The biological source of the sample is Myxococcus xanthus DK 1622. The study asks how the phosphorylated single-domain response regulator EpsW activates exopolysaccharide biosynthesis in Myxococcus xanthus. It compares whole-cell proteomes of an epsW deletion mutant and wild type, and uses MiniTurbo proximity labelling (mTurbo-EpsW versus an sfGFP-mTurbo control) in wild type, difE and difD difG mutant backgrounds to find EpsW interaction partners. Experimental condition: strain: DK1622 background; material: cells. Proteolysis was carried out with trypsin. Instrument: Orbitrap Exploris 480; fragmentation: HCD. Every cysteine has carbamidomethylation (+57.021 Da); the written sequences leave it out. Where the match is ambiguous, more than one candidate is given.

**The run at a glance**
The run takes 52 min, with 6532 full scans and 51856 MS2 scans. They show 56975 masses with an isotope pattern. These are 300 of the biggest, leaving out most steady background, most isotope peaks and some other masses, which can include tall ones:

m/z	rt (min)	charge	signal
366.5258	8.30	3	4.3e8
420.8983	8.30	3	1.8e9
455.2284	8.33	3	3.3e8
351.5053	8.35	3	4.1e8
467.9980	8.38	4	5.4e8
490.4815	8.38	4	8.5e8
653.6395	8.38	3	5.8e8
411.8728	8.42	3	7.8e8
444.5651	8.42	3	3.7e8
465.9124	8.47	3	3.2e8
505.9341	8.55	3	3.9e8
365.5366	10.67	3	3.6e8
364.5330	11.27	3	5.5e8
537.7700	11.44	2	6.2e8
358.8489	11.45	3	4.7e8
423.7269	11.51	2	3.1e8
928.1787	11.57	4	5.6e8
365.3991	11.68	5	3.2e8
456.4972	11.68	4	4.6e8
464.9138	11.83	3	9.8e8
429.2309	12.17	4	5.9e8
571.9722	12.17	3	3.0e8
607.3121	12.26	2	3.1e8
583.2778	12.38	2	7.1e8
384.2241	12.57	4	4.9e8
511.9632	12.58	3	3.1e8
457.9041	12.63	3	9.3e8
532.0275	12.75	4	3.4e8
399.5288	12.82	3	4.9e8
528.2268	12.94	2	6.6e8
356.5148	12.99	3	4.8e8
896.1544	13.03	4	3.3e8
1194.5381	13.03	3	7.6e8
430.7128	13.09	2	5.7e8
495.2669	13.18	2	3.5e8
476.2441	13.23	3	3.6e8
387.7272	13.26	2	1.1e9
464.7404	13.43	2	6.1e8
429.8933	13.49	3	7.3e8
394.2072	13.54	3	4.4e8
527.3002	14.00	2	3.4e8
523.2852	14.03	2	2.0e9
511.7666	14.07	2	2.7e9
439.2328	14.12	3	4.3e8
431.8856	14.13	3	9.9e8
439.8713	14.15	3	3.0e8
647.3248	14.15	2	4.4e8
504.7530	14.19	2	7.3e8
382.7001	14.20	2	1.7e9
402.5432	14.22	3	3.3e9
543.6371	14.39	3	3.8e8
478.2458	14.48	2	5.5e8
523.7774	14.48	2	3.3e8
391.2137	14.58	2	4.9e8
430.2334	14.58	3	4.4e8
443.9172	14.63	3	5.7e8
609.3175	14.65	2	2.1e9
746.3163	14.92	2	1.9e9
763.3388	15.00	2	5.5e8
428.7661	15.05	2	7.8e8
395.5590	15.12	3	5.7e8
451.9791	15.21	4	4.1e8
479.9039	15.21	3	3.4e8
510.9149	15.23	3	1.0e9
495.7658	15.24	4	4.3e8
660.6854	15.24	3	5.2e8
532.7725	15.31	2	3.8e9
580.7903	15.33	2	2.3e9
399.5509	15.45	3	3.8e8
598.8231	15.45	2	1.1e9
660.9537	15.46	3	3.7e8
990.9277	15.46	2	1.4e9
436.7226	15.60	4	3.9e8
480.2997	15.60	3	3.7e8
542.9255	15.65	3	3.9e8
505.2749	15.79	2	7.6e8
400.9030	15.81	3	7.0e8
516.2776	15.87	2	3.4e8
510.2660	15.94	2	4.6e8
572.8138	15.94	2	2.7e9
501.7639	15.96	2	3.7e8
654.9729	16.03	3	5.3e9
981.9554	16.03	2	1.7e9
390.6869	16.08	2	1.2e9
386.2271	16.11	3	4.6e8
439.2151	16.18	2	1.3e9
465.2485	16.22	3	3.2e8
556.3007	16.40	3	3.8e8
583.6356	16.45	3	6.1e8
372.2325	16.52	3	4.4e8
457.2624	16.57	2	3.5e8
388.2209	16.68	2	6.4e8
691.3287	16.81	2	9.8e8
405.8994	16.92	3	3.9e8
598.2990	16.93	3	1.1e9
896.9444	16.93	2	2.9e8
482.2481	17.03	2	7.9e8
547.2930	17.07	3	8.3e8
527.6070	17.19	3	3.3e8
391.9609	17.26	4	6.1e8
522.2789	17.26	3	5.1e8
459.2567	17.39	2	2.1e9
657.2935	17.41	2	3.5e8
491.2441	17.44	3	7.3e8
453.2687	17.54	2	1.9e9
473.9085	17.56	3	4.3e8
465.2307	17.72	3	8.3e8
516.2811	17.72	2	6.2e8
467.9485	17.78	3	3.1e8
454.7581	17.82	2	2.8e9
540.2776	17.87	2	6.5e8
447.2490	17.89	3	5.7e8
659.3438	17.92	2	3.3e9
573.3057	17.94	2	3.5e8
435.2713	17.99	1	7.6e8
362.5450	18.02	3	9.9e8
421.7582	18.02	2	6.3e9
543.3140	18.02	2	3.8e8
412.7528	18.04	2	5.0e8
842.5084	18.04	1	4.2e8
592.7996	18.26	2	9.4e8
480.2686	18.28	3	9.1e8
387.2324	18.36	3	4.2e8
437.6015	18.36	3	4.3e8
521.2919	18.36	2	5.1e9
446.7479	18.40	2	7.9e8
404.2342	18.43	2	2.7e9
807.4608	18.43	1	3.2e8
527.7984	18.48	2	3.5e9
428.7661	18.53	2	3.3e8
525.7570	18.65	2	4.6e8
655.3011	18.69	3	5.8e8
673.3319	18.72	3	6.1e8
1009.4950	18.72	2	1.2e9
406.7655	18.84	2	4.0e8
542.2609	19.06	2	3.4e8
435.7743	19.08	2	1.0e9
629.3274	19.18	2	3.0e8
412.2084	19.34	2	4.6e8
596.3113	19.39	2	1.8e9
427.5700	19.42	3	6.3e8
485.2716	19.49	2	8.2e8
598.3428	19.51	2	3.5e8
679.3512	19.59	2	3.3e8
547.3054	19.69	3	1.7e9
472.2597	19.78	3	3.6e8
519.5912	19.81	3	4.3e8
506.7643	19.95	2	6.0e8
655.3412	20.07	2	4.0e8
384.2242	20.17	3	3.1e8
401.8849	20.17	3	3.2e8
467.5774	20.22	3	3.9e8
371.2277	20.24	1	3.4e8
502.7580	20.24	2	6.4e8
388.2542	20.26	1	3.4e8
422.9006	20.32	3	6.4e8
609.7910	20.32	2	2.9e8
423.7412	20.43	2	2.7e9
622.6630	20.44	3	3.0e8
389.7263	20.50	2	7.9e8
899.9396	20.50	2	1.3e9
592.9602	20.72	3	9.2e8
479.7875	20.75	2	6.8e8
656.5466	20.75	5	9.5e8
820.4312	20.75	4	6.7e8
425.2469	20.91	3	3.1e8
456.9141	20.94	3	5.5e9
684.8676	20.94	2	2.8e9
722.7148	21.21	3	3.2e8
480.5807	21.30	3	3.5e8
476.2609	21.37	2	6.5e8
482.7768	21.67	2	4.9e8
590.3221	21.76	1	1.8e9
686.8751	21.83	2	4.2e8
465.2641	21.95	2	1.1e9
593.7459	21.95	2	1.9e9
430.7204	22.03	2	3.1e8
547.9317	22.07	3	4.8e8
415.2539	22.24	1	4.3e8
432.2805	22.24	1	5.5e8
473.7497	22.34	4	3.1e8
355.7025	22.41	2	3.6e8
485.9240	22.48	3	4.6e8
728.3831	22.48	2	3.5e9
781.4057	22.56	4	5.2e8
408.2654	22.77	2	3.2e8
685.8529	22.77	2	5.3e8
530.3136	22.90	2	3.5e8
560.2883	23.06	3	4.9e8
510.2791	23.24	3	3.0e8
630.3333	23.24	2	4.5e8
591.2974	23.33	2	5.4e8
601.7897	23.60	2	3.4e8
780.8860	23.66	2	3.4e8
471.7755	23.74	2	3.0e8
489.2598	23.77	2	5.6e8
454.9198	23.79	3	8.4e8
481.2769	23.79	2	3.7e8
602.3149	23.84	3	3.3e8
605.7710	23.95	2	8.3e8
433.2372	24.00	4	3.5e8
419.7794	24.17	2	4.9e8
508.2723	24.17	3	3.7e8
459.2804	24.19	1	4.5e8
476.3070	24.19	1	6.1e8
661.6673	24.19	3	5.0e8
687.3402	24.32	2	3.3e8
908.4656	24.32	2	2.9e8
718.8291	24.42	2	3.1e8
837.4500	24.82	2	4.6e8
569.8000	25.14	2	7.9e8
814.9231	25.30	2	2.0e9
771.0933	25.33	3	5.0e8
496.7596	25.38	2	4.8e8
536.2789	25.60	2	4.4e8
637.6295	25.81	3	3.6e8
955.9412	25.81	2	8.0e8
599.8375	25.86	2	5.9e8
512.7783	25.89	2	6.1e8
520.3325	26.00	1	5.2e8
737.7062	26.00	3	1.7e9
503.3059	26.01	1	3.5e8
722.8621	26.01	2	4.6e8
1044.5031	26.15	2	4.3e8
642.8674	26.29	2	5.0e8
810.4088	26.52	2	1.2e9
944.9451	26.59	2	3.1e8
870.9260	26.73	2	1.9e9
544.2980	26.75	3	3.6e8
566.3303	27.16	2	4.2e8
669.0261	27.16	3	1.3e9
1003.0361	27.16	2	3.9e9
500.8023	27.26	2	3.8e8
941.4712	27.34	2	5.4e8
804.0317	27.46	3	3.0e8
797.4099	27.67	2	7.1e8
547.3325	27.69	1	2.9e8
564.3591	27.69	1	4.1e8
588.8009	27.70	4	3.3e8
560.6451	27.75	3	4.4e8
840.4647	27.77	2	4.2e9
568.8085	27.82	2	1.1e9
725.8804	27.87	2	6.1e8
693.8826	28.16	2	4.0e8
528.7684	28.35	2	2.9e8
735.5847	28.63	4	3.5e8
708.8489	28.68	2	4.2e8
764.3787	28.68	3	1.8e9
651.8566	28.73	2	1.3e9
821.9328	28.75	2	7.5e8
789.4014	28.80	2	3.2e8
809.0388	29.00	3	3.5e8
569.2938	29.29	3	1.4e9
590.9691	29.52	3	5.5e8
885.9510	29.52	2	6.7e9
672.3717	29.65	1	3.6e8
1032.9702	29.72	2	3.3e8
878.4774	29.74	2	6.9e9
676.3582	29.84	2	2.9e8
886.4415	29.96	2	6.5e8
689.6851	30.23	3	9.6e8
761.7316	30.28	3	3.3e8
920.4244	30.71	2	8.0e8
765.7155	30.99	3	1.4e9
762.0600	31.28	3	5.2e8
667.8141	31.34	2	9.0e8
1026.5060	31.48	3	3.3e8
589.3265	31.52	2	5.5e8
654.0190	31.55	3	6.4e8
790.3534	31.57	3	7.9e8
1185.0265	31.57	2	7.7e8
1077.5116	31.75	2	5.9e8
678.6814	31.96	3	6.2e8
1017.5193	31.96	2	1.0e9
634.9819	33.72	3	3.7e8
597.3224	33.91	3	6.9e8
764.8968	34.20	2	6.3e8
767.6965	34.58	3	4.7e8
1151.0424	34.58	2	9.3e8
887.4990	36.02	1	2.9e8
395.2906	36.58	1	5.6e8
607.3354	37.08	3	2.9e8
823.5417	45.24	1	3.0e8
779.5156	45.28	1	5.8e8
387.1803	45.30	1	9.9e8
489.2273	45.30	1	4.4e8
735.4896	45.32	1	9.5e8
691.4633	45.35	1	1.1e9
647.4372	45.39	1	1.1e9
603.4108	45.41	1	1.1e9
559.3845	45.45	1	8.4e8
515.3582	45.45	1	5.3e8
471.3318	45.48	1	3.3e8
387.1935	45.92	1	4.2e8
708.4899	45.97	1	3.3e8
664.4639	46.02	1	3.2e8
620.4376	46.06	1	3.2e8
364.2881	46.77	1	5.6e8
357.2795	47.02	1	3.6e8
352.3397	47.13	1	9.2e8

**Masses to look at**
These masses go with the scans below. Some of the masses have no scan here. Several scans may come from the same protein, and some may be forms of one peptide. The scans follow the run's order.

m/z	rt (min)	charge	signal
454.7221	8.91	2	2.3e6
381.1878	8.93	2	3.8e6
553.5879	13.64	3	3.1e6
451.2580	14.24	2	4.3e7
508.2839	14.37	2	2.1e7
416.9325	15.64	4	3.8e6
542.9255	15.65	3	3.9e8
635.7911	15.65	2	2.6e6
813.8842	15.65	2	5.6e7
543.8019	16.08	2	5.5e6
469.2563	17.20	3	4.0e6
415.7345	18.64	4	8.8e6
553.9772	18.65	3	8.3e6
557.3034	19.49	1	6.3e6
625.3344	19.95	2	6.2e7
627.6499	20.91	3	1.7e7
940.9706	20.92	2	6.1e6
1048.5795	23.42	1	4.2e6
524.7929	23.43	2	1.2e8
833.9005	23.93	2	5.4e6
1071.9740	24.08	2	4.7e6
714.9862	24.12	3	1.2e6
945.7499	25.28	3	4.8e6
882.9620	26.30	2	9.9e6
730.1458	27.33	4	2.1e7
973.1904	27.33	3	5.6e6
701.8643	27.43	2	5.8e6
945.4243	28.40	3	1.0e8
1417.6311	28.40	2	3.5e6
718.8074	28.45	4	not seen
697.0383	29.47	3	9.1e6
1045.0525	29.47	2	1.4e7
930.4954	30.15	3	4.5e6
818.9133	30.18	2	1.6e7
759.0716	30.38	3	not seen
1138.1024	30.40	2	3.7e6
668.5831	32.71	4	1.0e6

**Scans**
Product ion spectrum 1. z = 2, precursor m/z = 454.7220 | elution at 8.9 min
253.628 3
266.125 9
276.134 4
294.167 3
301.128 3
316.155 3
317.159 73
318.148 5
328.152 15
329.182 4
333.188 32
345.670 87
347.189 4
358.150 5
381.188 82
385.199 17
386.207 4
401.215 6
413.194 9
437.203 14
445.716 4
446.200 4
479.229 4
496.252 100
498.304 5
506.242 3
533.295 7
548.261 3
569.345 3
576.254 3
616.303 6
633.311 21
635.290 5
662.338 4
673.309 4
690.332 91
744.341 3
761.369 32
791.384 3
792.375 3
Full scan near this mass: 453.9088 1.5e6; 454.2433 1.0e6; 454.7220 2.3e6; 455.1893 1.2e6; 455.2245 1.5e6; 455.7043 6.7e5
Fragment matches:
496.252	y4
690.332	y6
345.670	y6 2+
381.188	y7 2+
317.159	y5 2+
333.188	y3
761.369	y7
633.311	y5
385.199	a4
413.194	b4
266.125	internal AGH
358.150	internal GHY
445.716	precursor-H2O 2+
673.309	y6-NH3
479.229	y4-NH3
276.134	b3
548.261	a5
301.128	internal HY
576.254	b5
744.341	y7-NH3
Possible peptides: {"FAGHYSAR": 0.99}
From: 2-oxoisovalerate dehydrogenase subunit alpha (MXAN_4564, Q1D3P1)

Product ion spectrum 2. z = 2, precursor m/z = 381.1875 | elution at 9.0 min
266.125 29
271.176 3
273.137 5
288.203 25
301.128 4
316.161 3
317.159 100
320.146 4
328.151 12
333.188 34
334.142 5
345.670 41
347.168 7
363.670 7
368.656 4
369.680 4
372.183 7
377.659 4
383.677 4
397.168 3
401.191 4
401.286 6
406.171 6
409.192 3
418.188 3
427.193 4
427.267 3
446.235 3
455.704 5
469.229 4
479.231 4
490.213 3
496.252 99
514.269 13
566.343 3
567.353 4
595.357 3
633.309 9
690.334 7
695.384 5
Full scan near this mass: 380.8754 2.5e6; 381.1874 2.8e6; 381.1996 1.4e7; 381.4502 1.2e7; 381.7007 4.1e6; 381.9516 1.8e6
Compared with scan 1, the neutral mass is about 147.07 Da lighter. The two peak together, so the shorter may have broken off the longer in the ion source. Shared peaks include that scan's y3, y4, y5, y5 2+, y6 and y6 2+. Shifted by that mass: scan 1's b4 to 266.125 (b3 here).
Fragment matches:
317.159	y5 2+
496.252	y4
345.670	y6 2+
333.188	y3
266.125	b3
633.309	y5
690.334	y6
372.183	precursor-H2O 2+
273.137	internal HY-CO
301.128	internal HY
316.161	y3-NH3
Possible peptides: {"AGHYSAR": 0.95}
From: 2-oxoisovalerate dehydrogenase subunit alpha (MXAN_4564, Q1D3P1)

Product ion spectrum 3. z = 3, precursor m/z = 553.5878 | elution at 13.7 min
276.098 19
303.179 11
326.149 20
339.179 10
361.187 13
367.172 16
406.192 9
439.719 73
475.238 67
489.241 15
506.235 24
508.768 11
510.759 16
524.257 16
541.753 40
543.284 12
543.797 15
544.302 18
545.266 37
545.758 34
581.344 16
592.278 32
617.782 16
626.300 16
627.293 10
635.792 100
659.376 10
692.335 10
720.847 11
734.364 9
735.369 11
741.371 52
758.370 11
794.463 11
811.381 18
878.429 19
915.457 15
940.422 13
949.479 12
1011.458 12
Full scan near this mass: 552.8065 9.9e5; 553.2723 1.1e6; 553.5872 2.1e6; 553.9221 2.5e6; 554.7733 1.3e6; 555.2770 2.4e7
Fragment matches:
635.792	y12 2+
541.753	y10 2+
592.278	y11 2+
506.235	y9 2+
276.098	b2
811.381	y7
626.300	y5
489.241	y4
940.422	y8
361.187	a3
1011.458	y9
303.179	y2
720.847	y14 2+
692.335	y13 2+
406.192	y7 2+
Possible peptides: {"W(+31.99)GISTAAEGQHGEQR": 0.90}
From: 2-oxoisovalerate dehydrogenase subunit alpha (MXAN_4564, Q1D3P1)

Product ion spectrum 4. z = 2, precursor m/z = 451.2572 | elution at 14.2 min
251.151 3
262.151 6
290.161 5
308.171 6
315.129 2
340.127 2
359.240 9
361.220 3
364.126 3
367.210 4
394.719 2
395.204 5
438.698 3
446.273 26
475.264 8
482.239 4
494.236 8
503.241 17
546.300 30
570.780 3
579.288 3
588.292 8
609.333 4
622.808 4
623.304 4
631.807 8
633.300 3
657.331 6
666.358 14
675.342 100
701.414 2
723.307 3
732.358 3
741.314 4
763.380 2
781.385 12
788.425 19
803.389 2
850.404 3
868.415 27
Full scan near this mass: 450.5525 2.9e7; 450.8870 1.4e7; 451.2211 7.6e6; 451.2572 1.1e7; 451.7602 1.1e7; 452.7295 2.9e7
Fragment matches:
675.342	y6
546.300	y5
788.425	y7
475.264	y4
657.331	y6-H2O
262.151	y2
361.220	y3
315.129	internal EAN
394.719	y7 2+
Possible peptides: {"LLEANVSR": 0.99}
From: 2-oxoisovalerate dehydrogenase subunit alpha (MXAN_4564, Q1D3P1)

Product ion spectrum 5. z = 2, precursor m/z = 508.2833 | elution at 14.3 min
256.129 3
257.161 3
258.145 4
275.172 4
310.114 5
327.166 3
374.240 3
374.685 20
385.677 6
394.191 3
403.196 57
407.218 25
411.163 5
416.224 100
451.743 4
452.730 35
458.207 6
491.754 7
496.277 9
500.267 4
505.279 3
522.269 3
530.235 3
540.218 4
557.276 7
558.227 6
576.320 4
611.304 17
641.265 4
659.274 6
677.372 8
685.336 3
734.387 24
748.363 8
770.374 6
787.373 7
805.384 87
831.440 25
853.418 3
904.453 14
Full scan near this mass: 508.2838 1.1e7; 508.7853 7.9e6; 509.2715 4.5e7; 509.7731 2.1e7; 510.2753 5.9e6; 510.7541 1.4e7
Fragment matches:
416.224	y8 2+
831.440	y8
407.218	y8-H2O 2+
734.387	y7
677.372	y6
557.276	internal PGTAMV
458.207	internal PGTAM
451.743	y9 2+
275.172	y2
576.320	y5
258.145	y2-NH3
505.279	y4
256.129	internal PGT
374.240	y3
327.166	internal APGT
257.161	y2-H2O
Possible peptides: {"IAPGTAMVQK": 0.99}
From: 2-oxoisovalerate dehydrogenase subunit alpha (MXAN_4564, Q1D3P1)

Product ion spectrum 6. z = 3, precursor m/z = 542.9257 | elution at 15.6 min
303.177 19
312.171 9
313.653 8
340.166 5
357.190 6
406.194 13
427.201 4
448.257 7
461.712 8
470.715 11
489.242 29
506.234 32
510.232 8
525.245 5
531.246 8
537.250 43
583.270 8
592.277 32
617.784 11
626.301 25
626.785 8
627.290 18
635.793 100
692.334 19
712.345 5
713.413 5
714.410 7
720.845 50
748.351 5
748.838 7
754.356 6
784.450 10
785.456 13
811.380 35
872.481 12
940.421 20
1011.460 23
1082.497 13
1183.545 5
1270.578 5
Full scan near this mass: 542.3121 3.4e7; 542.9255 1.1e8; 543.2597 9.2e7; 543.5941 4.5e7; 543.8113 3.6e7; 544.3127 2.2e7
Relative to scan 3, this peptide measures about 31.99 Da lighter. Recurring here: that scan's y7 2+, y8, y9, y9 2+, y11 2+, y12 2+, y13 2+ and y14 2+.
Fragment matches:
635.793	y12 2+
720.845	y14 2+
537.250	precursor-NH3 3+
811.380	y7
506.234	y9 2+
592.277	y11 2+
489.242	y4
626.301	y5
1011.460	y9
940.421	y8
303.177	y2
692.334	y13 2+
406.194	y7 2+
1082.497	y10
470.715	y8 2+
313.653	y5 2+
626.785	y12-H2O 2+
461.712	y8-H2O 2+
583.270	y11-H2O 2+
754.356	y6
357.190	b3
1270.578	y12
1183.545	y11
Possible peptides: {"WGISTAAEGQHGEQR": 0.99}
From: 2-oxoisovalerate dehydrogenase subunit alpha (MXAN_4564, Q1D3P1)

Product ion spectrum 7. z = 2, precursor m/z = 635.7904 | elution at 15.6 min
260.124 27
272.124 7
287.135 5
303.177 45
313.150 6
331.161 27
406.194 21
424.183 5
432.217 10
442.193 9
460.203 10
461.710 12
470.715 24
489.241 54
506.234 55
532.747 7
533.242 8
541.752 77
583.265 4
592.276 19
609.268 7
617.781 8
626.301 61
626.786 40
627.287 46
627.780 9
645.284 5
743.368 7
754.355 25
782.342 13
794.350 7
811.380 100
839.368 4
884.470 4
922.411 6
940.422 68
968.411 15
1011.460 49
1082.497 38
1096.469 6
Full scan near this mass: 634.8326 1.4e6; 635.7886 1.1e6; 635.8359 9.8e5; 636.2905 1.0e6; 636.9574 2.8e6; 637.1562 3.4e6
Relative to scan 6, this peptide measures about 356.19 Da lighter. The two peak together, so the shorter may have broken off the longer in the ion source. Recurring here: scan 6's y7, y7 2+, y8, y8 2+, y9, y9 2+, y10 and y11 2+.
Fragment matches:
811.380	y7
541.752	y10 2+
940.422	y8
626.301	y5
506.234	y9 2+
489.241	y4
1011.460	y9
627.287	precursor-H2O 2+ 13C
303.177	y2
626.786	precursor-H2O 2+
1082.497	y10
260.124	b3
331.161	b4
754.355	y6
470.715	y8 2+
406.194	y7 2+
592.276	y11 2+
968.411	b10
782.342	b8
461.710	y8-H2O 2+
460.203	b5
432.217	y3
442.193	b5-H2O
533.242	y10-NH3 2+
532.747	y10-H2O 2+
794.350	y7-NH3
609.268	y5-NH3
272.124	internal AAE
313.150	b4-H2O
922.411	y8-H2O
1096.469	b11
645.284	b7
583.265	y11-H2O 2+
839.368	b9
Possible peptides: {"STAAEGQHGEQR": 0.99}
From: 2-oxoisovalerate dehydrogenase subunit alpha (MXAN_4564, Q1D3P1)

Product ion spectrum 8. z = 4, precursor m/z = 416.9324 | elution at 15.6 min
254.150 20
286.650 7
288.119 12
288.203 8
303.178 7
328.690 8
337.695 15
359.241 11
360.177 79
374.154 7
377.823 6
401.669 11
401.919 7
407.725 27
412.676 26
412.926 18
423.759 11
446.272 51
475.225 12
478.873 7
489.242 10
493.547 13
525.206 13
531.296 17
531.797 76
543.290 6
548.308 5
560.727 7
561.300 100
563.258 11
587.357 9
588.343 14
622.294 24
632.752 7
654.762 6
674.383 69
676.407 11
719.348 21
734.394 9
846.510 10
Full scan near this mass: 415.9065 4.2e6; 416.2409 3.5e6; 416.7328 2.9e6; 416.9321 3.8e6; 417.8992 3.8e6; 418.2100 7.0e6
Fragment matches:
412.676	precursor-NH3 4+
412.926	precursor-NH3 4+ 13C
493.547	y14 3+
525.206	y9 2+
489.242	y4
303.178	y2
560.727	y10 2+
374.154	y10 3+
654.762	y12 2+
Possible peptides: {"WGISTAAEGQHGEQR with a calcium ion in place of two protons (+37.947 Da); the site is not settled": 0.40}
From: 2-oxoisovalerate dehydrogenase subunit alpha (MXAN_4564, Q1D3P1), if the peptide is right

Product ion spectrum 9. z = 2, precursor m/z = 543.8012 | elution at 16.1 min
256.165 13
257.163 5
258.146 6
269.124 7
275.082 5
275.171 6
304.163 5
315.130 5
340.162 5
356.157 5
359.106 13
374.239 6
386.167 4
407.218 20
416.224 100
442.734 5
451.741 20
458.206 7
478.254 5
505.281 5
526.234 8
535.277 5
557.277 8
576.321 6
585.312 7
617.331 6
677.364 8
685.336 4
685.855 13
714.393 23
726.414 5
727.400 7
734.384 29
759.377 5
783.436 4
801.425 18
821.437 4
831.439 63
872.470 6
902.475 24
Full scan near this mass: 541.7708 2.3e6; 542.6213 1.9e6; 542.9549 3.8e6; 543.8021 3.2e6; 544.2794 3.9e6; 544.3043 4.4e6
Against scan 5, this peptide measures about 71.04 Da heavier. The peaks in common include scan 5's y3, y4, y5, y6, y7, y8, y8 2+ and y9 2+.
Fragment matches:
416.224	y8 2+
831.439	y8
734.384	y7
902.475	y9
451.741	y9 2+
407.218	y8-H2O 2+
256.165	b3
557.277	internal PGTAMV
677.364	y6
458.206	internal PGTAM
374.239	y3
576.321	y5
258.146	y2-NH3
275.171	y2
442.734	y9-H2O 2+
257.163	y2-H2O
505.281	y4
Possible peptides: {"AIAPGTAMVQK": 0.99}
From: 2-oxoisovalerate dehydrogenase subunit alpha (MXAN_4564, Q1D3P1)

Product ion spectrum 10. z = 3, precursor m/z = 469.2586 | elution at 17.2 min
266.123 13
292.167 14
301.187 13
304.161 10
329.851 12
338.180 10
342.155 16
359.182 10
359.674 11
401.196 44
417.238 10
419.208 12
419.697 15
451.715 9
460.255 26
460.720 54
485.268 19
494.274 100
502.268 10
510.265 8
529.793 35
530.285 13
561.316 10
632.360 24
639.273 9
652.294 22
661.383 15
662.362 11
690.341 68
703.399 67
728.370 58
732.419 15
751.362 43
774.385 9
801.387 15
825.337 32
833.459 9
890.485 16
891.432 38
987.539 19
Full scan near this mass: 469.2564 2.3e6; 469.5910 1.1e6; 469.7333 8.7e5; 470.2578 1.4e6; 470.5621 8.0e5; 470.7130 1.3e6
Fragment matches:
494.274	y9 2+
529.793	y10 2+
987.539	y9
485.268	y9-H2O 2+
890.485	y8
732.419	y6
661.383	y5
417.238	y7 2+
833.459	y7
Possible peptides: {"YAIAPGTAMVQKR": 0.99}
From: 2-oxoisovalerate dehydrogenase subunit alpha (MXAN_4564, Q1D3P1)

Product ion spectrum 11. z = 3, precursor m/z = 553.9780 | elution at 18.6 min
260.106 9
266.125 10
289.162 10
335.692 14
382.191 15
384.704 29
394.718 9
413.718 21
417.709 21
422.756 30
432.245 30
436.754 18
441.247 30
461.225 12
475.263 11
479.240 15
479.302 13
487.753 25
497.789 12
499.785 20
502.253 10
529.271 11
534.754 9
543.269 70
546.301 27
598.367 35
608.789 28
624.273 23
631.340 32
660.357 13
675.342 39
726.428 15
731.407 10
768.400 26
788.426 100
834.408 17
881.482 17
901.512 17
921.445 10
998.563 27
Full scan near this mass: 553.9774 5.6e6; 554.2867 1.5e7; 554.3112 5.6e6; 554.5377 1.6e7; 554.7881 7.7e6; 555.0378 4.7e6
Against scan 4, the neutral mass is about 758.41 Da heavier. Recurring here: scan 4's y4, y5, y6, y7 and y7 2+.
Fragment matches:
788.426	y7
675.342	y6
546.301	y5
436.754	b7 2+
901.512	y8
475.263	y4
529.271	y5-NH3
394.718	y7 2+
Possible peptides: {"TERKPFLLEANVSR": 0.90}
From: 2-oxoisovalerate dehydrogenase subunit alpha (MXAN_4564, Q1D3P1)

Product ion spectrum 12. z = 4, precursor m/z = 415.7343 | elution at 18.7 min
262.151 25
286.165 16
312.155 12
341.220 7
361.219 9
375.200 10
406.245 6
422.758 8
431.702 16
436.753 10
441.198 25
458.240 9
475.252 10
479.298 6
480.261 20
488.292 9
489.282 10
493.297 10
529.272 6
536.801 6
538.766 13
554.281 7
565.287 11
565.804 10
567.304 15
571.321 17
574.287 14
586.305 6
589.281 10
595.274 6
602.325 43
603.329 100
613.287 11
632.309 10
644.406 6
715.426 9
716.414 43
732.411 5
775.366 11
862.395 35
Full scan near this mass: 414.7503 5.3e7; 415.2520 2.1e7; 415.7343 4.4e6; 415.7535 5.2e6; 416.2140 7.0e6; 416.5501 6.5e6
Fragment matches:
262.151	y2
436.753	b7 2+
493.297	b8 2+
458.240	y4-NH3
715.426	y12 2+
361.219	y3
529.272	y5-NH3
Possible peptides: {"TERKPFLLEANVSR": 0.90}
From: 2-oxoisovalerate dehydrogenase subunit alpha (MXAN_4564, Q1D3P1)

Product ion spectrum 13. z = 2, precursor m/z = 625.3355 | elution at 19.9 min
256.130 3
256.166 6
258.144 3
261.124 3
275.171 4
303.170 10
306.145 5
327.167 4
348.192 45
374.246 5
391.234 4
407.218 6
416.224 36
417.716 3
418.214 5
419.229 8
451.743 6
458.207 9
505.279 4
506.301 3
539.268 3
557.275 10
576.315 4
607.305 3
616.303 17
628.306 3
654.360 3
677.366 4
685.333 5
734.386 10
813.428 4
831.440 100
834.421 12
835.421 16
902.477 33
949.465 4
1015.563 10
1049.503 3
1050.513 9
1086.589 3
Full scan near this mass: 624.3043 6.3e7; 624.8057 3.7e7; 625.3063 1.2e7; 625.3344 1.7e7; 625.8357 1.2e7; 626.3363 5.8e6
Compared with scan 10, this peptide measures about 156.10 Da lighter. Shifted by that mass: scan 10's y5 to 505.279 (y4 here), y6 to 576.315 (y5 here), y7 to 677.366 (y6 here), y8 to 734.386 (y7 here), y9 to 831.440 (y8 here).
Fragment matches:
831.440	y8
348.192	b3
416.224	y8 2+
902.477	y9
557.275	internal PGTAMV
1015.563	y10
734.386	y7
458.207	internal PGTAM
419.229	b4
451.743	y9 2+
407.218	y8-H2O 2+
256.166	internal AIA
391.234	a4
813.428	y8-H2O
576.315	y5
327.167	internal APGT
677.366	y6
505.279	y4
275.171	y2
1086.589	y11
258.144	y2-NH3
256.130	internal PGT
Possible peptides: {"YAIAPGTAMVQK": 0.99}
From: 2-oxoisovalerate dehydrogenase subunit alpha (MXAN_4564, Q1D3P1)

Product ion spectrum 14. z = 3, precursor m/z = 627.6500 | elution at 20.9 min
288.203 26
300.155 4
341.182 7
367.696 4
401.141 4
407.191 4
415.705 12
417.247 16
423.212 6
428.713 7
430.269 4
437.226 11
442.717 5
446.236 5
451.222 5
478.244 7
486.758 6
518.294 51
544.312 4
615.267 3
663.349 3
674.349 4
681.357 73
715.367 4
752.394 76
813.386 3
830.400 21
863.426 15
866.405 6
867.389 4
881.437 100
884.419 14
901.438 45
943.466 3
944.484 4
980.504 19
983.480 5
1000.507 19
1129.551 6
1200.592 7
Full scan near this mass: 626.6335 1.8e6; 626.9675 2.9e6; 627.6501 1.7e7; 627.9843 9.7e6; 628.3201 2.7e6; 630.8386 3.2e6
Fragment matches:
881.437	y7
752.394	y6
681.357	y5
518.294	y4
901.438	b9
288.203	y2
830.400	b8
980.504	y8
1000.507	b10
417.247	y3
863.426	y7-H2O
884.419	b9-NH3
415.705	b8 2+
341.182	y5 2+
1200.592	b12
1129.551	b11
983.480	b10-NH3
451.222	b9 2+
401.141	internal NGND
544.312	b5
430.269	b4
367.696	y6-H2O 2+
300.155	b3-NH3
407.191	b8-NH3 2+
663.349	y5-H2O
Possible peptides: {"SKTINGNDAVEAYTELR": 0.99}
From: 2-oxoisovalerate dehydrogenase subunit alpha (MXAN_4564, Q1D3P1)

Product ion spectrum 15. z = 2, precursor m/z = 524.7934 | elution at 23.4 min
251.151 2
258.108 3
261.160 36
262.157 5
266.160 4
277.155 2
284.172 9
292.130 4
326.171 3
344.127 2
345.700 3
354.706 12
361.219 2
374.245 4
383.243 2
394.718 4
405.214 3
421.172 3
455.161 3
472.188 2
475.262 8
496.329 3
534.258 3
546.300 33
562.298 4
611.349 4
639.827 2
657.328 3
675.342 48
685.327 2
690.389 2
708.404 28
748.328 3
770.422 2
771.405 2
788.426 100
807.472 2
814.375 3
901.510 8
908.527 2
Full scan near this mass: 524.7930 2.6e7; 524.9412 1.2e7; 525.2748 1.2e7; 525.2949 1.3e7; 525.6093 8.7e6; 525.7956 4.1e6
Compared with scan 4, the neutral mass is about 147.07 Da heavier. Shared peaks include scan 4's y3, y4, y5, y6, y7 and y7 2+.
Fragment matches:
788.426	y7
675.342	y6
261.160	b2
546.300	y5
475.262	y4
901.510	y8
394.718	y7 2+
374.245	b3
657.328	y6-H2O
771.405	y7-NH3
361.219	y3
Possible peptides: {"FLLEANVSR": 0.99}
From: 2-oxoisovalerate dehydrogenase subunit alpha (MXAN_4564, Q1D3P1)

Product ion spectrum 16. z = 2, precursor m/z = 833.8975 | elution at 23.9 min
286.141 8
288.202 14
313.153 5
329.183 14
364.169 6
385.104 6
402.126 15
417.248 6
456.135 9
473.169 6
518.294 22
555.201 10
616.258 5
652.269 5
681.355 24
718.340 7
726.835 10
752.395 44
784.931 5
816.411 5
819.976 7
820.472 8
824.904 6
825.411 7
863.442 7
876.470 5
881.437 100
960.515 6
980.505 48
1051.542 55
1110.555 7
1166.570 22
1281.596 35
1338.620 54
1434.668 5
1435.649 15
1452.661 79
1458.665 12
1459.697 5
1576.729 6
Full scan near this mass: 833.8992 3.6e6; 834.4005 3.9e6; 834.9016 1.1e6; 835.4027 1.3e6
Compared with scan 14, this peptide measures about 214.15 Da lighter. Recurring here: scan 14's y2, y3, y4, y5, y6, y7 and y8. Moved by the same mass: scan 14's b8 to 616.258 (b6 here).
Fragment matches:
881.437	y7
1452.661	y13
1051.542	y9
1338.620	y12
980.505	y8
752.395	y6
1281.596	y11
681.355	y5
518.294	y4
1166.570	y10
402.126	internal NGN(+0.98)D
329.183	b3
288.202	y2
726.835	y13 2+
286.141	internal DAV
417.248	y3
616.258	b6
Possible peptides: {"TINGN(+0.98)DAVEAYTELR": 0.99}
From: 2-oxoisovalerate dehydrogenase subunit alpha (MXAN_4564, Q1D3P1)

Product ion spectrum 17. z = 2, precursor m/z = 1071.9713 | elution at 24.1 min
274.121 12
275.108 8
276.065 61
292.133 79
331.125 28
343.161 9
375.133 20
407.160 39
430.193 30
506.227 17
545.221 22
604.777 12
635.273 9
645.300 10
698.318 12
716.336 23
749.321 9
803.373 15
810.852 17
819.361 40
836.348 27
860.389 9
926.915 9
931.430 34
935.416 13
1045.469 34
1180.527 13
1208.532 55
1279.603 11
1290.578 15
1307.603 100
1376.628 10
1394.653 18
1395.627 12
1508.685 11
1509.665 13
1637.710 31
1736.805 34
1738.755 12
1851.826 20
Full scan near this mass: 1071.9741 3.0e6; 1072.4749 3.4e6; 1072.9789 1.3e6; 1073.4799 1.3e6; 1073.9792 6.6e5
Fragment matches:
1307.603	b13
292.133	y2
276.065	internal DC
1208.532	b12
819.361	b16 2+
407.160	y3
1045.469	b11
931.430	b10
1736.805	b17
1637.710	b16
430.193	internal VSNE
331.125	internal SNE
836.348	y7
716.336	b7
1851.826	b18
375.133	internal VDC
1394.653	b14
506.227	y4
810.852	b16-NH3 2+
1290.578	b13-NH3
803.373	b8
935.416	y8
274.121	y2-H2O
698.318	b7-H2O
604.777	b12 2+
1279.603	a13
1508.685	b15
1376.628	b14-H2O
645.300	b6
860.389	b9
343.161	internal NEV
635.273	y5
749.321	y6
Possible peptides: {"LYGHSSASGANYVSNEVDCL": 0.99}
From: 2-oxoisovalerate dehydrogenase subunit alpha (MXAN_4564, Q1D3P1)

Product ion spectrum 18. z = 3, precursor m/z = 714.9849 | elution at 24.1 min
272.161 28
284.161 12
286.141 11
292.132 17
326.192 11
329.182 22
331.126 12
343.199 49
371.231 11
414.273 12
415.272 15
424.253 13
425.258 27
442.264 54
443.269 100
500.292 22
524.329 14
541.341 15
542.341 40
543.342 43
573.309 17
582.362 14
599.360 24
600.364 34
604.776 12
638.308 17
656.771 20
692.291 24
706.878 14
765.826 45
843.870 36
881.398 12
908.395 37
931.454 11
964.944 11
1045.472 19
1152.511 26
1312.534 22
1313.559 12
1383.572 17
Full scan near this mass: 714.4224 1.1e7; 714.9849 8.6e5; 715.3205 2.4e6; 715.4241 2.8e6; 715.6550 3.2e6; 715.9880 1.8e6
The same neutral mass as scan 17, in a different charge state and at about the same time. Shared peaks include that scan's b11, b12 2+ and y2.
Fragment matches:
1045.472	b11
292.132	y2
604.776	b12 2+
Possible peptides: {"LYGHSSASGANYVSNEVDCL": 0.60}
From: 2-oxoisovalerate dehydrogenase subunit alpha (MXAN_4564, Q1D3P1), if the peptide is right

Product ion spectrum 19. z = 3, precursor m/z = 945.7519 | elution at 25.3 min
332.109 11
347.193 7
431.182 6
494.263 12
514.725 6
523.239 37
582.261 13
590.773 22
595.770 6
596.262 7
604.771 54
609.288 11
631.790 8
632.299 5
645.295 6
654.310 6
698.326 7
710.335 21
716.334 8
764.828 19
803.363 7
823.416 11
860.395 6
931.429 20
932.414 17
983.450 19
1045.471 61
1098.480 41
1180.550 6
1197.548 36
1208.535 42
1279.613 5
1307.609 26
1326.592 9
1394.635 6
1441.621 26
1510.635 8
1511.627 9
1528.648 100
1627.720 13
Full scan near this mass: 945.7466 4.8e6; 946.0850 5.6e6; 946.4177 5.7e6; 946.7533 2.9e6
Against scan 17, the neutral mass is about 692.31 Da heavier. Recurring here: that scan's b8, b9, b10, b11, b12, b12 2+, b13 and b14. Shifted by that mass: scan 17's y6 to 1441.621 (y12 here), y7 to 1528.648 (y13 here), y8 to 1627.720 (y14 here).
Fragment matches:
1528.648	y13
1045.471	b11
604.771	b12 2+
1208.535	b12
1098.480	y9
523.239	b11 2+
1197.548	y10
1307.609	b13
1441.621	y12
710.335	y6
931.429	b10
983.450	y8
764.828	y13 2+
1627.720	y14
494.263	y4
609.288	y5
332.109	internal SN(+0.98)E
823.416	y7
1511.627	y13-NH3
1326.592	y11
716.334	b7
1510.635	y13-H2O
347.193	y3
596.262	b12-NH3 2+
698.326	b7-H2O
803.363	b8
514.725	b11-NH3 2+
595.770	b12-H2O 2+
1394.635	b14
645.295	b6
860.395	b9
654.310	b13 2+
1279.613	a13
Possible peptides: {"LYGHSSASGANYVSN(+0.98)EVDCLTDFEAK": 0.99}
From: 2-oxoisovalerate dehydrogenase subunit alpha (MXAN_4564, Q1D3P1)

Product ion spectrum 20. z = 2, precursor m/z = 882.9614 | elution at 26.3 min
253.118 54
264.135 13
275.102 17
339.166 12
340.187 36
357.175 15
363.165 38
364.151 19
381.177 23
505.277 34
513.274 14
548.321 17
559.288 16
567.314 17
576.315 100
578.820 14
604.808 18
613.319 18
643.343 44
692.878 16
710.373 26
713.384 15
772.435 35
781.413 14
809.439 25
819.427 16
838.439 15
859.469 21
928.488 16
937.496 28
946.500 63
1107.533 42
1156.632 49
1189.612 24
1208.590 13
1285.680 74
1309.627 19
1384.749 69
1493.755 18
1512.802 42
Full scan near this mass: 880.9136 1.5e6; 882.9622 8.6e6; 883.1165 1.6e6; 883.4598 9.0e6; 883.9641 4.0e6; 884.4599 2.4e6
Fragment matches:
576.315	b5
1285.680	b12
1384.749	b13
946.500	b9
253.118	y2
1156.632	b11
643.343	b12 2+
1512.802	b14
363.165	y3-H2O
340.187	internal PIE
772.435	b7
505.277	b4
1189.612	y11
381.177	y3
859.469	b8
364.151	y3-NH3
567.314	internal PIEVQ
548.321	a5
692.878	b13 2+
928.488	b9-H2O
559.288	b5-NH3
819.427	y7
357.175	internal EVQ
838.439	b15 2+
578.820	b11 2+
513.274	b10-H2O 2+
339.166	internal EVQ-H2O
Possible peptides: {"KYNVAPVSSPIEVQYA": 0.99}
From: 2-oxoisovalerate dehydrogenase subunit alpha (MXAN_4564, Q1D3P1)

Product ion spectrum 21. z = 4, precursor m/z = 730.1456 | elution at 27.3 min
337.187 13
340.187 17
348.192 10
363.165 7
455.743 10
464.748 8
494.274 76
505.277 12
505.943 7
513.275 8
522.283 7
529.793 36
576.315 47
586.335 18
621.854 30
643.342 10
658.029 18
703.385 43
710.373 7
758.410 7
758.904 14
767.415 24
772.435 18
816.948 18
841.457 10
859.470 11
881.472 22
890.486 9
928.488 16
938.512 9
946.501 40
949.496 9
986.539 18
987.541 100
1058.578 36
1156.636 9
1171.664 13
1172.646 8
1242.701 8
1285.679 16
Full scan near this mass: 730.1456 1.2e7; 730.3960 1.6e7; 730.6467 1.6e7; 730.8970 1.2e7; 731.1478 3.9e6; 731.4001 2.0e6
Against scan 20, this peptide measures about 1152.65 Da heavier. The peaks in common include that scan's b4, b5, b7, b8, b9, b11, b12 and b12 2+.
Fragment matches:
987.541	y9
494.274	y9 2+
576.315	b5
703.385	y13 2+
946.501	b9
529.793	y10 2+
1058.578	y10
621.854	y12 2+
767.415	y14 2+
881.472	y16 2+
816.948	y15 2+
986.539	y18 2+
772.435	b7
658.029	y18 3+
586.335	y11 2+
340.187	internal PIE
928.488	b9-H2O
1285.679	b12
758.904	y14-NH3 2+
1171.664	y11
337.187	b6 2+
505.277	b4
859.470	b8
348.192	internal YAI
643.342	b12 2+
841.457	b8-H2O
1156.636	b11
890.486	y8
1242.701	y12
464.748	b9-H2O 2+
513.275	b10-H2O 2+
758.410	y14-H2O 2+
522.283	b10 2+
363.165	internal QYA
Possible peptides: {"KYNVAPVSSPIEVQYAIAPGTAMVQKR": 0.99}
From: 2-oxoisovalerate dehydrogenase subunit alpha (MXAN_4564, Q1D3P1)

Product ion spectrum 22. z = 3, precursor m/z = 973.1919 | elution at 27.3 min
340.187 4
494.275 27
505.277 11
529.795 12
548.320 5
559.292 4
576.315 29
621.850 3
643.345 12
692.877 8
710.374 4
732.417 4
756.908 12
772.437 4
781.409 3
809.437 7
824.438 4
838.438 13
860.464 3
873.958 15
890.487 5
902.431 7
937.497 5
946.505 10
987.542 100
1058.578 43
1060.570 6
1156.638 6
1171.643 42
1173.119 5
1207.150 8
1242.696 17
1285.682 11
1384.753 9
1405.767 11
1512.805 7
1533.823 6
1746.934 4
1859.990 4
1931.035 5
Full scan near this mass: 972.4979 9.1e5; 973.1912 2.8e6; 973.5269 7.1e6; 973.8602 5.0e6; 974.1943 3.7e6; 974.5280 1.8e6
The same neutral mass as scan 21, in a different charge state and at about the same time. Shared peaks include scan 21's b12 2+, y8, y9, y9 2+, y10, y10 2+, y12 and y12 2+.
Fragment matches:
987.542	y9
1058.578	y10
576.315	b5
494.275	y9 2+
1242.696	y12
873.958	b16 2+
838.438	b15 2+
529.795	y10 2+
643.345	b12 2+
756.908	b14 2+
1405.767	y13
1285.682	b12
505.277	b4
946.505	b9
1384.753	b13
692.877	b13 2+
1207.150	y23 2+
1512.805	b14
1533.823	y14
1156.638	b11
1931.035	b18
548.320	a5
890.487	y8
772.437	b7
340.187	internal PIE
559.292	b5-NH3
1859.990	b17
732.417	y6
621.850	y12 2+
Possible peptides: {"KYNVAPVSSPIEVQYAIAPGTAMVQKR": 0.99}
From: 2-oxoisovalerate dehydrogenase subunit alpha (MXAN_4564, Q1D3P1)

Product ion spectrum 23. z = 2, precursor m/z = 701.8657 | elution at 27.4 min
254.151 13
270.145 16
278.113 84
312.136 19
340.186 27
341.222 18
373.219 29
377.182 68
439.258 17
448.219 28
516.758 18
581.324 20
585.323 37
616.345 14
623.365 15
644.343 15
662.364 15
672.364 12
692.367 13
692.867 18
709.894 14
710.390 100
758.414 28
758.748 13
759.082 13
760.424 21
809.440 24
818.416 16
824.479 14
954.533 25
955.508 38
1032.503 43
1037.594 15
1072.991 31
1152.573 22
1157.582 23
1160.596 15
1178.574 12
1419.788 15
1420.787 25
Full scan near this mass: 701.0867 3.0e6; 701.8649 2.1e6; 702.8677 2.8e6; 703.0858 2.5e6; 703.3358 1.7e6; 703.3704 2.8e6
Fragment matches:
278.113	b2
377.182	b3
955.508	y9
585.323	y5
448.219	b4
340.186	internal PIE
1157.582	b11
439.258	internal PIEV
644.343	b6
616.345	a6
Possible peptides: {"YNVAPVSSPIEVQ": 0.99}
From: 2-oxoisovalerate dehydrogenase subunit alpha (MXAN_4564, Q1D3P1)

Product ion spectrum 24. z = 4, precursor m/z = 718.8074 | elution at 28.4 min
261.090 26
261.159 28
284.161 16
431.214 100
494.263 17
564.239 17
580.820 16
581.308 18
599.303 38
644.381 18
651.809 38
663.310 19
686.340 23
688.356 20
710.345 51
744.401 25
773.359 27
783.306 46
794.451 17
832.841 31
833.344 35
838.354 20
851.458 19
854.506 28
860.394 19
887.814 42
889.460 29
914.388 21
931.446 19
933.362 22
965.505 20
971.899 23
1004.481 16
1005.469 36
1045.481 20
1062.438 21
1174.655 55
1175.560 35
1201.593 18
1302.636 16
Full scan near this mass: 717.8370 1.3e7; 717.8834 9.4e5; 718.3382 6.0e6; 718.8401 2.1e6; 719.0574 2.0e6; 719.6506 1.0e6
Fragment matches:
710.345	y6
783.306	y13 2+
833.344	y14 2+ 13C
832.841	y14 2+
914.388	y15 2+
1045.481	b11
838.354	b16 2+
860.394	b9
931.446	b10
494.263	y4
Possible peptides: {"LYGHSSASGANYVSNEVDCLTDFEAK + a potassium ion in place of a proton (+37.956 Da) (site open)": 0.40}
From: 2-oxoisovalerate dehydrogenase subunit alpha (MXAN_4564, Q1D3P1), if the peptide is right

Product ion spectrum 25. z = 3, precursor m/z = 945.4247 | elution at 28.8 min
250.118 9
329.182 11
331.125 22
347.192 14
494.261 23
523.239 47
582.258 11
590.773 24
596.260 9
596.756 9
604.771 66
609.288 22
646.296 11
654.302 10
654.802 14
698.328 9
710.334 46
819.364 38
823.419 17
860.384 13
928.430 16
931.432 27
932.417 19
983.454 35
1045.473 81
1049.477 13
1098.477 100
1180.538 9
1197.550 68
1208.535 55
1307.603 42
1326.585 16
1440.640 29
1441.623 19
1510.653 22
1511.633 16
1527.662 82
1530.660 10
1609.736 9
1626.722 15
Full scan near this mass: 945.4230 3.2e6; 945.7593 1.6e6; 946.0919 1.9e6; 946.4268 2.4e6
Relative to scan 19, the neutral mass is about 0.98 Da lighter. Shared peaks include that scan's y4, y5, y6, y7, y8, y9, y10 and y11. Shifted by that mass: scan 19's y12 to 1440.640, y13 to 1527.662, y14 to 1626.722.
Fragment matches:
1098.477	y9
1527.662	y13
1045.473	b11
1197.550	y10
604.771	b12 2+
1208.535	b12
523.239	b11 2+
710.334	y6
1307.603	b13
819.364	b16 2+
983.454	y8
1440.640	y12
931.432	b10
494.261	y4
1510.653	y13-NH3
609.288	y5
331.125	internal SNE
823.419	y7
1326.585	y11
1626.722	y14
654.802	y11-H2O 2+
347.192	y3
860.384	b9
329.182	y3-H2O
654.302	b13 2+
596.756	b12-NH3 2+ 13C
698.328	b7-H2O
1180.538	a12
596.260	b12-NH3 2+
Possible peptides: {"LYGHSSASGANYVSNEVDCLTDFEAK": 0.99}
From: 2-oxoisovalerate dehydrogenase subunit alpha (MXAN_4564, Q1D3P1)

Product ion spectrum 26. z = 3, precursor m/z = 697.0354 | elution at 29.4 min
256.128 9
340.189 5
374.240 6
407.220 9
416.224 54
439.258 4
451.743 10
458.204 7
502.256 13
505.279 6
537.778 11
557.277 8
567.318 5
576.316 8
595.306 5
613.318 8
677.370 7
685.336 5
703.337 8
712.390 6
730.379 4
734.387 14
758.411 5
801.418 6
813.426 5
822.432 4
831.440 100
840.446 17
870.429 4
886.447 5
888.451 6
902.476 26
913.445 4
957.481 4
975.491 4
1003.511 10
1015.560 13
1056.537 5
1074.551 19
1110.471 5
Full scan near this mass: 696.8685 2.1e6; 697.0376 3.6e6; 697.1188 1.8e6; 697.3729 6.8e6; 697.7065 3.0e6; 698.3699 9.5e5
Compared with scan 13, the neutral mass is about 839.43 Da heavier. Recurring here: that scan's y5, y6, y7, y8, y8 2+, y9, y9 2+ and y10.
Fragment matches:
831.440	y8
416.224	y8 2+
902.476	y9
1074.551	b10
840.446	b8
734.387	y7
1015.560	y10
451.743	y9 2+
1003.511	b9
256.128	b3-H2O
407.220	y8-H2O 2+
576.316	y5
613.318	b6
557.277	internal PGTAMV
677.370	y6
458.204	internal PGTAM
374.240	y3
505.279	y4
712.390	b7
1056.537	b10-H2O
340.189	internal PIE
813.426	y8-H2O
595.306	b6-H2O
730.379	y14-NH3 2+
439.258	internal PIEV
822.432	b8-H2O
Possible peptides: {"VSSPIEVQYAIAPGTAMVQK": 0.99}
From: 2-oxoisovalerate dehydrogenase subunit alpha (MXAN_4564, Q1D3P1)

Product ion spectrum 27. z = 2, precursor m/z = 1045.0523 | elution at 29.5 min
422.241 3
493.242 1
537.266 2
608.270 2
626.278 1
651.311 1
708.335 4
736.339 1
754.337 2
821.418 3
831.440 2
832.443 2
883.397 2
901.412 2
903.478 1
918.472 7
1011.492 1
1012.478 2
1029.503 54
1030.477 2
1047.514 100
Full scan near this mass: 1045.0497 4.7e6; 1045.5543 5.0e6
Fragment matches:
831.440	y8
Possible peptides: {"VSSPIEVQYAIAPGTAMVQK": 0.40}
From: 2-oxoisovalerate dehydrogenase subunit alpha (MXAN_4564, Q1D3P1), if the peptide is right

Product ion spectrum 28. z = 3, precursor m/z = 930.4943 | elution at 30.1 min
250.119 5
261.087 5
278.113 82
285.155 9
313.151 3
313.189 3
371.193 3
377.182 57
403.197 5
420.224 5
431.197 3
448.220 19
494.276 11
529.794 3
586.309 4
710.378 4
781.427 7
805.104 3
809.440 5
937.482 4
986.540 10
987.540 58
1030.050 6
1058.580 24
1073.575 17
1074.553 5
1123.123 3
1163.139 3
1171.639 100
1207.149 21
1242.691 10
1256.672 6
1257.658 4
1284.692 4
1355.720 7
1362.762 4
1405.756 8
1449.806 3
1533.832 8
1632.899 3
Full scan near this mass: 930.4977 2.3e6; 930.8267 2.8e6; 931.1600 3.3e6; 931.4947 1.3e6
Relative to scan 21, the neutral mass is about 128.09 Da lighter. Shared peaks include that scan's y9, y9 2+, y10, y10 2+, y12 and y18 2+. Shifted by that mass: scan 21's b4 to 377.182 (b3 here), b5 to 448.220 (b4 here).
Fragment matches:
278.113	b2
987.540	y9
377.182	b3
1058.580	y10
1207.149	y23 2+
448.220	b4
1073.575	y20 2+
494.276	y9 2+
1242.691	y12
986.540	y18 2+
285.155	internal NVA
1533.832	y14
1405.756	y13
1256.672	b12
1030.050	y19 2+
420.224	a4
250.119	a2
261.087	b2-NH3
529.794	y10 2+
371.193	internal PVSS
1163.139	y22-NH3 2+
431.197	b4-NH3
805.104	y23 3+
1632.899	y15
1123.123	y21 2+
Possible peptides: {"YNVAPVSSPIEVQYAIAPGTAMVQKR": 0.99}
From: 2-oxoisovalerate dehydrogenase subunit alpha (MXAN_4564, Q1D3P1)

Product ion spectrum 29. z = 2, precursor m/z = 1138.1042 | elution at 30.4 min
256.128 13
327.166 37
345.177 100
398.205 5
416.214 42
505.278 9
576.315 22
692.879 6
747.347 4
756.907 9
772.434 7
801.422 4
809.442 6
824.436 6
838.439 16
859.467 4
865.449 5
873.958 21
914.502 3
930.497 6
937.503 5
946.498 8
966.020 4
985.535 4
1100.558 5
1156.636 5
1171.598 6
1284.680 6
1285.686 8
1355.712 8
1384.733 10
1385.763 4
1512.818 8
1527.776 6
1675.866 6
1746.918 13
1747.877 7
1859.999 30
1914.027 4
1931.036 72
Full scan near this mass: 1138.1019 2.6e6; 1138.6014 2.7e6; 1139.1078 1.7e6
Relative to scan 20, this peptide measures about 510.29 Da heavier. Recurring here: that scan's b8, b9, b11, b12, b13, b13 2+, b14 and b15 2+.
Fragment matches:
345.177	y4
1931.036	b18
416.214	y5
327.166	y4-H2O
1859.999	b17
576.315	b5
873.958	b16 2+
838.439	b15 2+
1746.918	b16
256.128	internal PGT
1384.733	b13
505.278	b4
756.907	b14 2+
946.498	b9
1285.686	b12
1512.818	b14
772.434	b7
930.497	b17 2+
692.879	b13 2+
1675.866	b15
865.449	b16-NH3 2+
398.205	y5-H2O
1156.636	b11
1914.027	b18-NH3
859.467	b8
966.020	b18 2+
Possible peptides: {"KYNVAPVSSPIEVQYAIAPGTA": 0.99}
From: 2-oxoisovalerate dehydrogenase subunit alpha (MXAN_4564, Q1D3P1)

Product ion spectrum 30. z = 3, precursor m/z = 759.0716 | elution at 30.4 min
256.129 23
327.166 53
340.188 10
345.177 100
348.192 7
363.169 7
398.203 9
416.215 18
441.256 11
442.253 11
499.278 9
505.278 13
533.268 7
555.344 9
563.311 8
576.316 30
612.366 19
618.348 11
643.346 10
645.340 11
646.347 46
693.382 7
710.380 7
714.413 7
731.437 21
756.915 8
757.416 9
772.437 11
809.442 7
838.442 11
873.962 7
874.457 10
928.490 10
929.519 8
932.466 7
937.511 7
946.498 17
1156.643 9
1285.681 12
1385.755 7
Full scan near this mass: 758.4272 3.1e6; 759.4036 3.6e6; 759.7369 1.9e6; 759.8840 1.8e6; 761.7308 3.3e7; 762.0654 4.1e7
The same neutral mass as scan 29, at another charge and at about the same time. The peaks in common include scan 29's b9, b11, b12, b14 2+, b15 2+, b16 2+, y4 and y5.
Fragment matches:
345.177	y4
327.166	y4-H2O
576.316	b5
256.129	internal PGT
416.215	y5
946.498	b9
505.278	b4
1285.681	b12
838.442	b15 2+
772.437	b7
340.188	internal PIE
874.457	b16 2+ 13C
928.490	b9-H2O
643.346	b12 2+
398.203	y5-H2O
757.416	b14 2+ 13C
1156.643	b11
756.915	b14 2+
873.962	b16 2+
348.192	internal YAI
363.169	internal QYA
Possible peptides: {"KYNVAPVSSPIEVQYAIAPGTA": 0.99}
From: 2-oxoisovalerate dehydrogenase subunit alpha (MXAN_4564, Q1D3P1)

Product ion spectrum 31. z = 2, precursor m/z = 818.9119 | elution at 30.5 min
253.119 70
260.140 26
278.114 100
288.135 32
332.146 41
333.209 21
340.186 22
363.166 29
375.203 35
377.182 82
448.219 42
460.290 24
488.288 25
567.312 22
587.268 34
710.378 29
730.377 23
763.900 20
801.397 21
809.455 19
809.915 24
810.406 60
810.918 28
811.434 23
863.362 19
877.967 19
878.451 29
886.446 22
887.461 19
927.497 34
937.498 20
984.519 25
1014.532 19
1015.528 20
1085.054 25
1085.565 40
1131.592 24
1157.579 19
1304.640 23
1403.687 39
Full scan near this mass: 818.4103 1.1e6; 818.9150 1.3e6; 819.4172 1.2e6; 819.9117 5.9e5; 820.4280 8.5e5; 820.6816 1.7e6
Relative to scan 20, this peptide measures about 128.10 Da lighter. The peaks in common include that scan's y2. Moved by the same mass: scan 20's b4 to 377.182 (b3 here), b5 to 448.219 (b4 here), b12 to 1157.579 (b11 here).
Fragment matches:
278.114	b2
377.182	b3
253.119	y2
810.406	precursor-NH3 2+
448.219	b4
363.166	y3-H2O
809.915	precursor-H2O 2+
730.377	internal PIEVQY
340.186	internal PIE
567.312	internal PIEVQ
1157.579	b11
Possible peptides: {"YNVAPVSSPIEVQYA": 0.70}
From: 2-oxoisovalerate dehydrogenase subunit alpha (MXAN_4564, Q1D3P1), if the peptide is right

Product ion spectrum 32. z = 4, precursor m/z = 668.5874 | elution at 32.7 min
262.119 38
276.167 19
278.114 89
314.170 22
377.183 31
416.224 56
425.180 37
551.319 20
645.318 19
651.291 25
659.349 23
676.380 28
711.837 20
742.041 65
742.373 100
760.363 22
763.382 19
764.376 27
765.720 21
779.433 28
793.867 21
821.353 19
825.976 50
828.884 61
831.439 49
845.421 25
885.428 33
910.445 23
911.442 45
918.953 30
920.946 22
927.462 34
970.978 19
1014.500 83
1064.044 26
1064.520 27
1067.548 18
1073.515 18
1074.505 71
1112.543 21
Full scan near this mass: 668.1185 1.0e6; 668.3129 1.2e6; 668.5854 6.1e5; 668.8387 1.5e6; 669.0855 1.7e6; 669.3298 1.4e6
Fragment matches:
278.114	b2
1014.500	y19 2+
416.224	y8 2+
831.439	y8
927.462	y17 2+
377.183	b3
918.953	y17-NH3 2+
1064.044	y20 2+
659.349	y6-H2O
1112.543	y21 2+
970.978	y18 2+
Possible peptides: {"YNVAPVSSPIEVQYAIAPGTAMVQK with a potassium ion in place of a proton (+37.956 Da); the site is not settled": 0.40}
From: 2-oxoisovalerate dehydrogenase subunit alpha (MXAN_4564, Q1D3P1), if the peptide is right

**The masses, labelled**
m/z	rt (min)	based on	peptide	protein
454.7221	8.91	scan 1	FAGHYSAR	2-oxoisovalerate dehydrogenase subunit alpha (Q1D3P1)
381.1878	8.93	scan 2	AGHYSAR	2-oxoisovalerate dehydrogenase subunit alpha (Q1D3P1)
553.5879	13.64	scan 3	W(+31.99)GISTAAEGQHGEQR	2-oxoisovalerate dehydrogenase subunit alpha (Q1D3P1)
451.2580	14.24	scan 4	LLEANVSR	2-oxoisovalerate dehydrogenase subunit alpha (Q1D3P1)
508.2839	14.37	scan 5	IAPGTAMVQK	2-oxoisovalerate dehydrogenase subunit alpha (Q1D3P1)
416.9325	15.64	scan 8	WGISTAAEGQHGEQR with a calcium ion in place of two protons (+37.947 Da); the site is not settled (only a guess)	2-oxoisovalerate dehydrogenase subunit alpha (Q1D3P1), if the peptide is right
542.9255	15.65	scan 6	WGISTAAEGQHGEQR	2-oxoisovalerate dehydrogenase subunit alpha (Q1D3P1)
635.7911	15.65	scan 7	STAAEGQHGEQR	2-oxoisovalerate dehydrogenase subunit alpha (Q1D3P1)
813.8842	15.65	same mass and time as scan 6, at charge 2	WGISTAAEGQHGEQR	2-oxoisovalerate dehydrogenase subunit alpha (Q1D3P1)
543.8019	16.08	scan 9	AIAPGTAMVQK	2-oxoisovalerate dehydrogenase subunit alpha (Q1D3P1)
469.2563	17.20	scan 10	YAIAPGTAMVQKR	2-oxoisovalerate dehydrogenase subunit alpha (Q1D3P1)
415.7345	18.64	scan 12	TERKPFLLEANVSR	2-oxoisovalerate dehydrogenase subunit alpha (Q1D3P1)
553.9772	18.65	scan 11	TERKPFLLEANVSR	2-oxoisovalerate dehydrogenase subunit alpha (Q1D3P1)
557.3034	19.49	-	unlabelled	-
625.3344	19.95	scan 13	YAIAPGTAMVQK	2-oxoisovalerate dehydrogenase subunit alpha (Q1D3P1)
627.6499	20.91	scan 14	SKTINGNDAVEAYTELR	2-oxoisovalerate dehydrogenase subunit alpha (Q1D3P1)
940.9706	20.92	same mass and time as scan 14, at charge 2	SKTINGNDAVEAYTELR	2-oxoisovalerate dehydrogenase subunit alpha (Q1D3P1)
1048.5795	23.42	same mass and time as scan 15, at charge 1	FLLEANVSR	2-oxoisovalerate dehydrogenase subunit alpha (Q1D3P1)
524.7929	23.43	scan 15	FLLEANVSR	2-oxoisovalerate dehydrogenase subunit alpha (Q1D3P1)
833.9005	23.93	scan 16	TINGN(+0.98)DAVEAYTELR	2-oxoisovalerate dehydrogenase subunit alpha (Q1D3P1)
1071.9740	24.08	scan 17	LYGHSSASGANYVSNEVDCL	2-oxoisovalerate dehydrogenase subunit alpha (Q1D3P1)
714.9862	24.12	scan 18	LYGHSSASGANYVSNEVDCL (uncertain)	2-oxoisovalerate dehydrogenase subunit alpha (Q1D3P1), if the peptide is right
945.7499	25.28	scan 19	LYGHSSASGANYVSN(+0.98)EVDCLTDFEAK	2-oxoisovalerate dehydrogenase subunit alpha (Q1D3P1)
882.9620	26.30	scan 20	KYNVAPVSSPIEVQYA	2-oxoisovalerate dehydrogenase subunit alpha (Q1D3P1)
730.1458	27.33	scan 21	KYNVAPVSSPIEVQYAIAPGTAMVQKR	2-oxoisovalerate dehydrogenase subunit alpha (Q1D3P1)
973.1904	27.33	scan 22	KYNVAPVSSPIEVQYAIAPGTAMVQKR	2-oxoisovalerate dehydrogenase subunit alpha (Q1D3P1)
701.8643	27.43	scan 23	YNVAPVSSPIEVQ	2-oxoisovalerate dehydrogenase subunit alpha (Q1D3P1)
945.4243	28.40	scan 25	LYGHSSASGANYVSNEVDCLTDFEAK	2-oxoisovalerate dehydrogenase subunit alpha (Q1D3P1)
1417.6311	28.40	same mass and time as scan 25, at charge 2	LYGHSSASGANYVSNEVDCLTDFEAK	2-oxoisovalerate dehydrogenase subunit alpha (Q1D3P1)
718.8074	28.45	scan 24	LYGHSSASGANYVSNEVDCLTDFEAK and a potassium ion in place of a proton (+37.956 Da), position not fixed by the fragments (only a guess)	2-oxoisovalerate dehydrogenase subunit alpha (Q1D3P1), if the peptide is right
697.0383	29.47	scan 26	VSSPIEVQYAIAPGTAMVQK	2-oxoisovalerate dehydrogenase subunit alpha (Q1D3P1)
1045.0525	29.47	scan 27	VSSPIEVQYAIAPGTAMVQK (only a guess)	2-oxoisovalerate dehydrogenase subunit alpha (Q1D3P1), if the peptide is right
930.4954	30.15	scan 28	YNVAPVSSPIEVQYAIAPGTAMVQKR	2-oxoisovalerate dehydrogenase subunit alpha (Q1D3P1)
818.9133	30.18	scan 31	YNVAPVSSPIEVQYA (uncertain)	2-oxoisovalerate dehydrogenase subunit alpha (Q1D3P1), if the peptide is right
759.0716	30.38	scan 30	KYNVAPVSSPIEVQYAIAPGTA	2-oxoisovalerate dehydrogenase subunit alpha (Q1D3P1)
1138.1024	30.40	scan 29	KYNVAPVSSPIEVQYAIAPGTA	2-oxoisovalerate dehydrogenase subunit alpha (Q1D3P1)
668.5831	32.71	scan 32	YNVAPVSSPIEVQYAIAPGTAMVQK and a potassium ion in place of a proton (+37.956 Da), position not fixed by the fragments (only a guess)	2-oxoisovalerate dehydrogenase subunit alpha (Q1D3P1), if the peptide is right

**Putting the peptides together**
- Scans 1, 2, 3, 4, 5, 6, 7, 9, 10, 11, 12, 13, 14, 15, 16, 17, 19, 20, 21, 22, 23, 25, 26, 28, 29 and 30: 21 peptides of 2-oxoisovalerate dehydrogenase subunit alpha (MXAN_4564, Q1D3P1). These scans cover residues 117-151, 197-211, 223-239 and 247-286 of its 336 residues. Scans 8, 18, 24, 27, 31 and 32 may belong here too.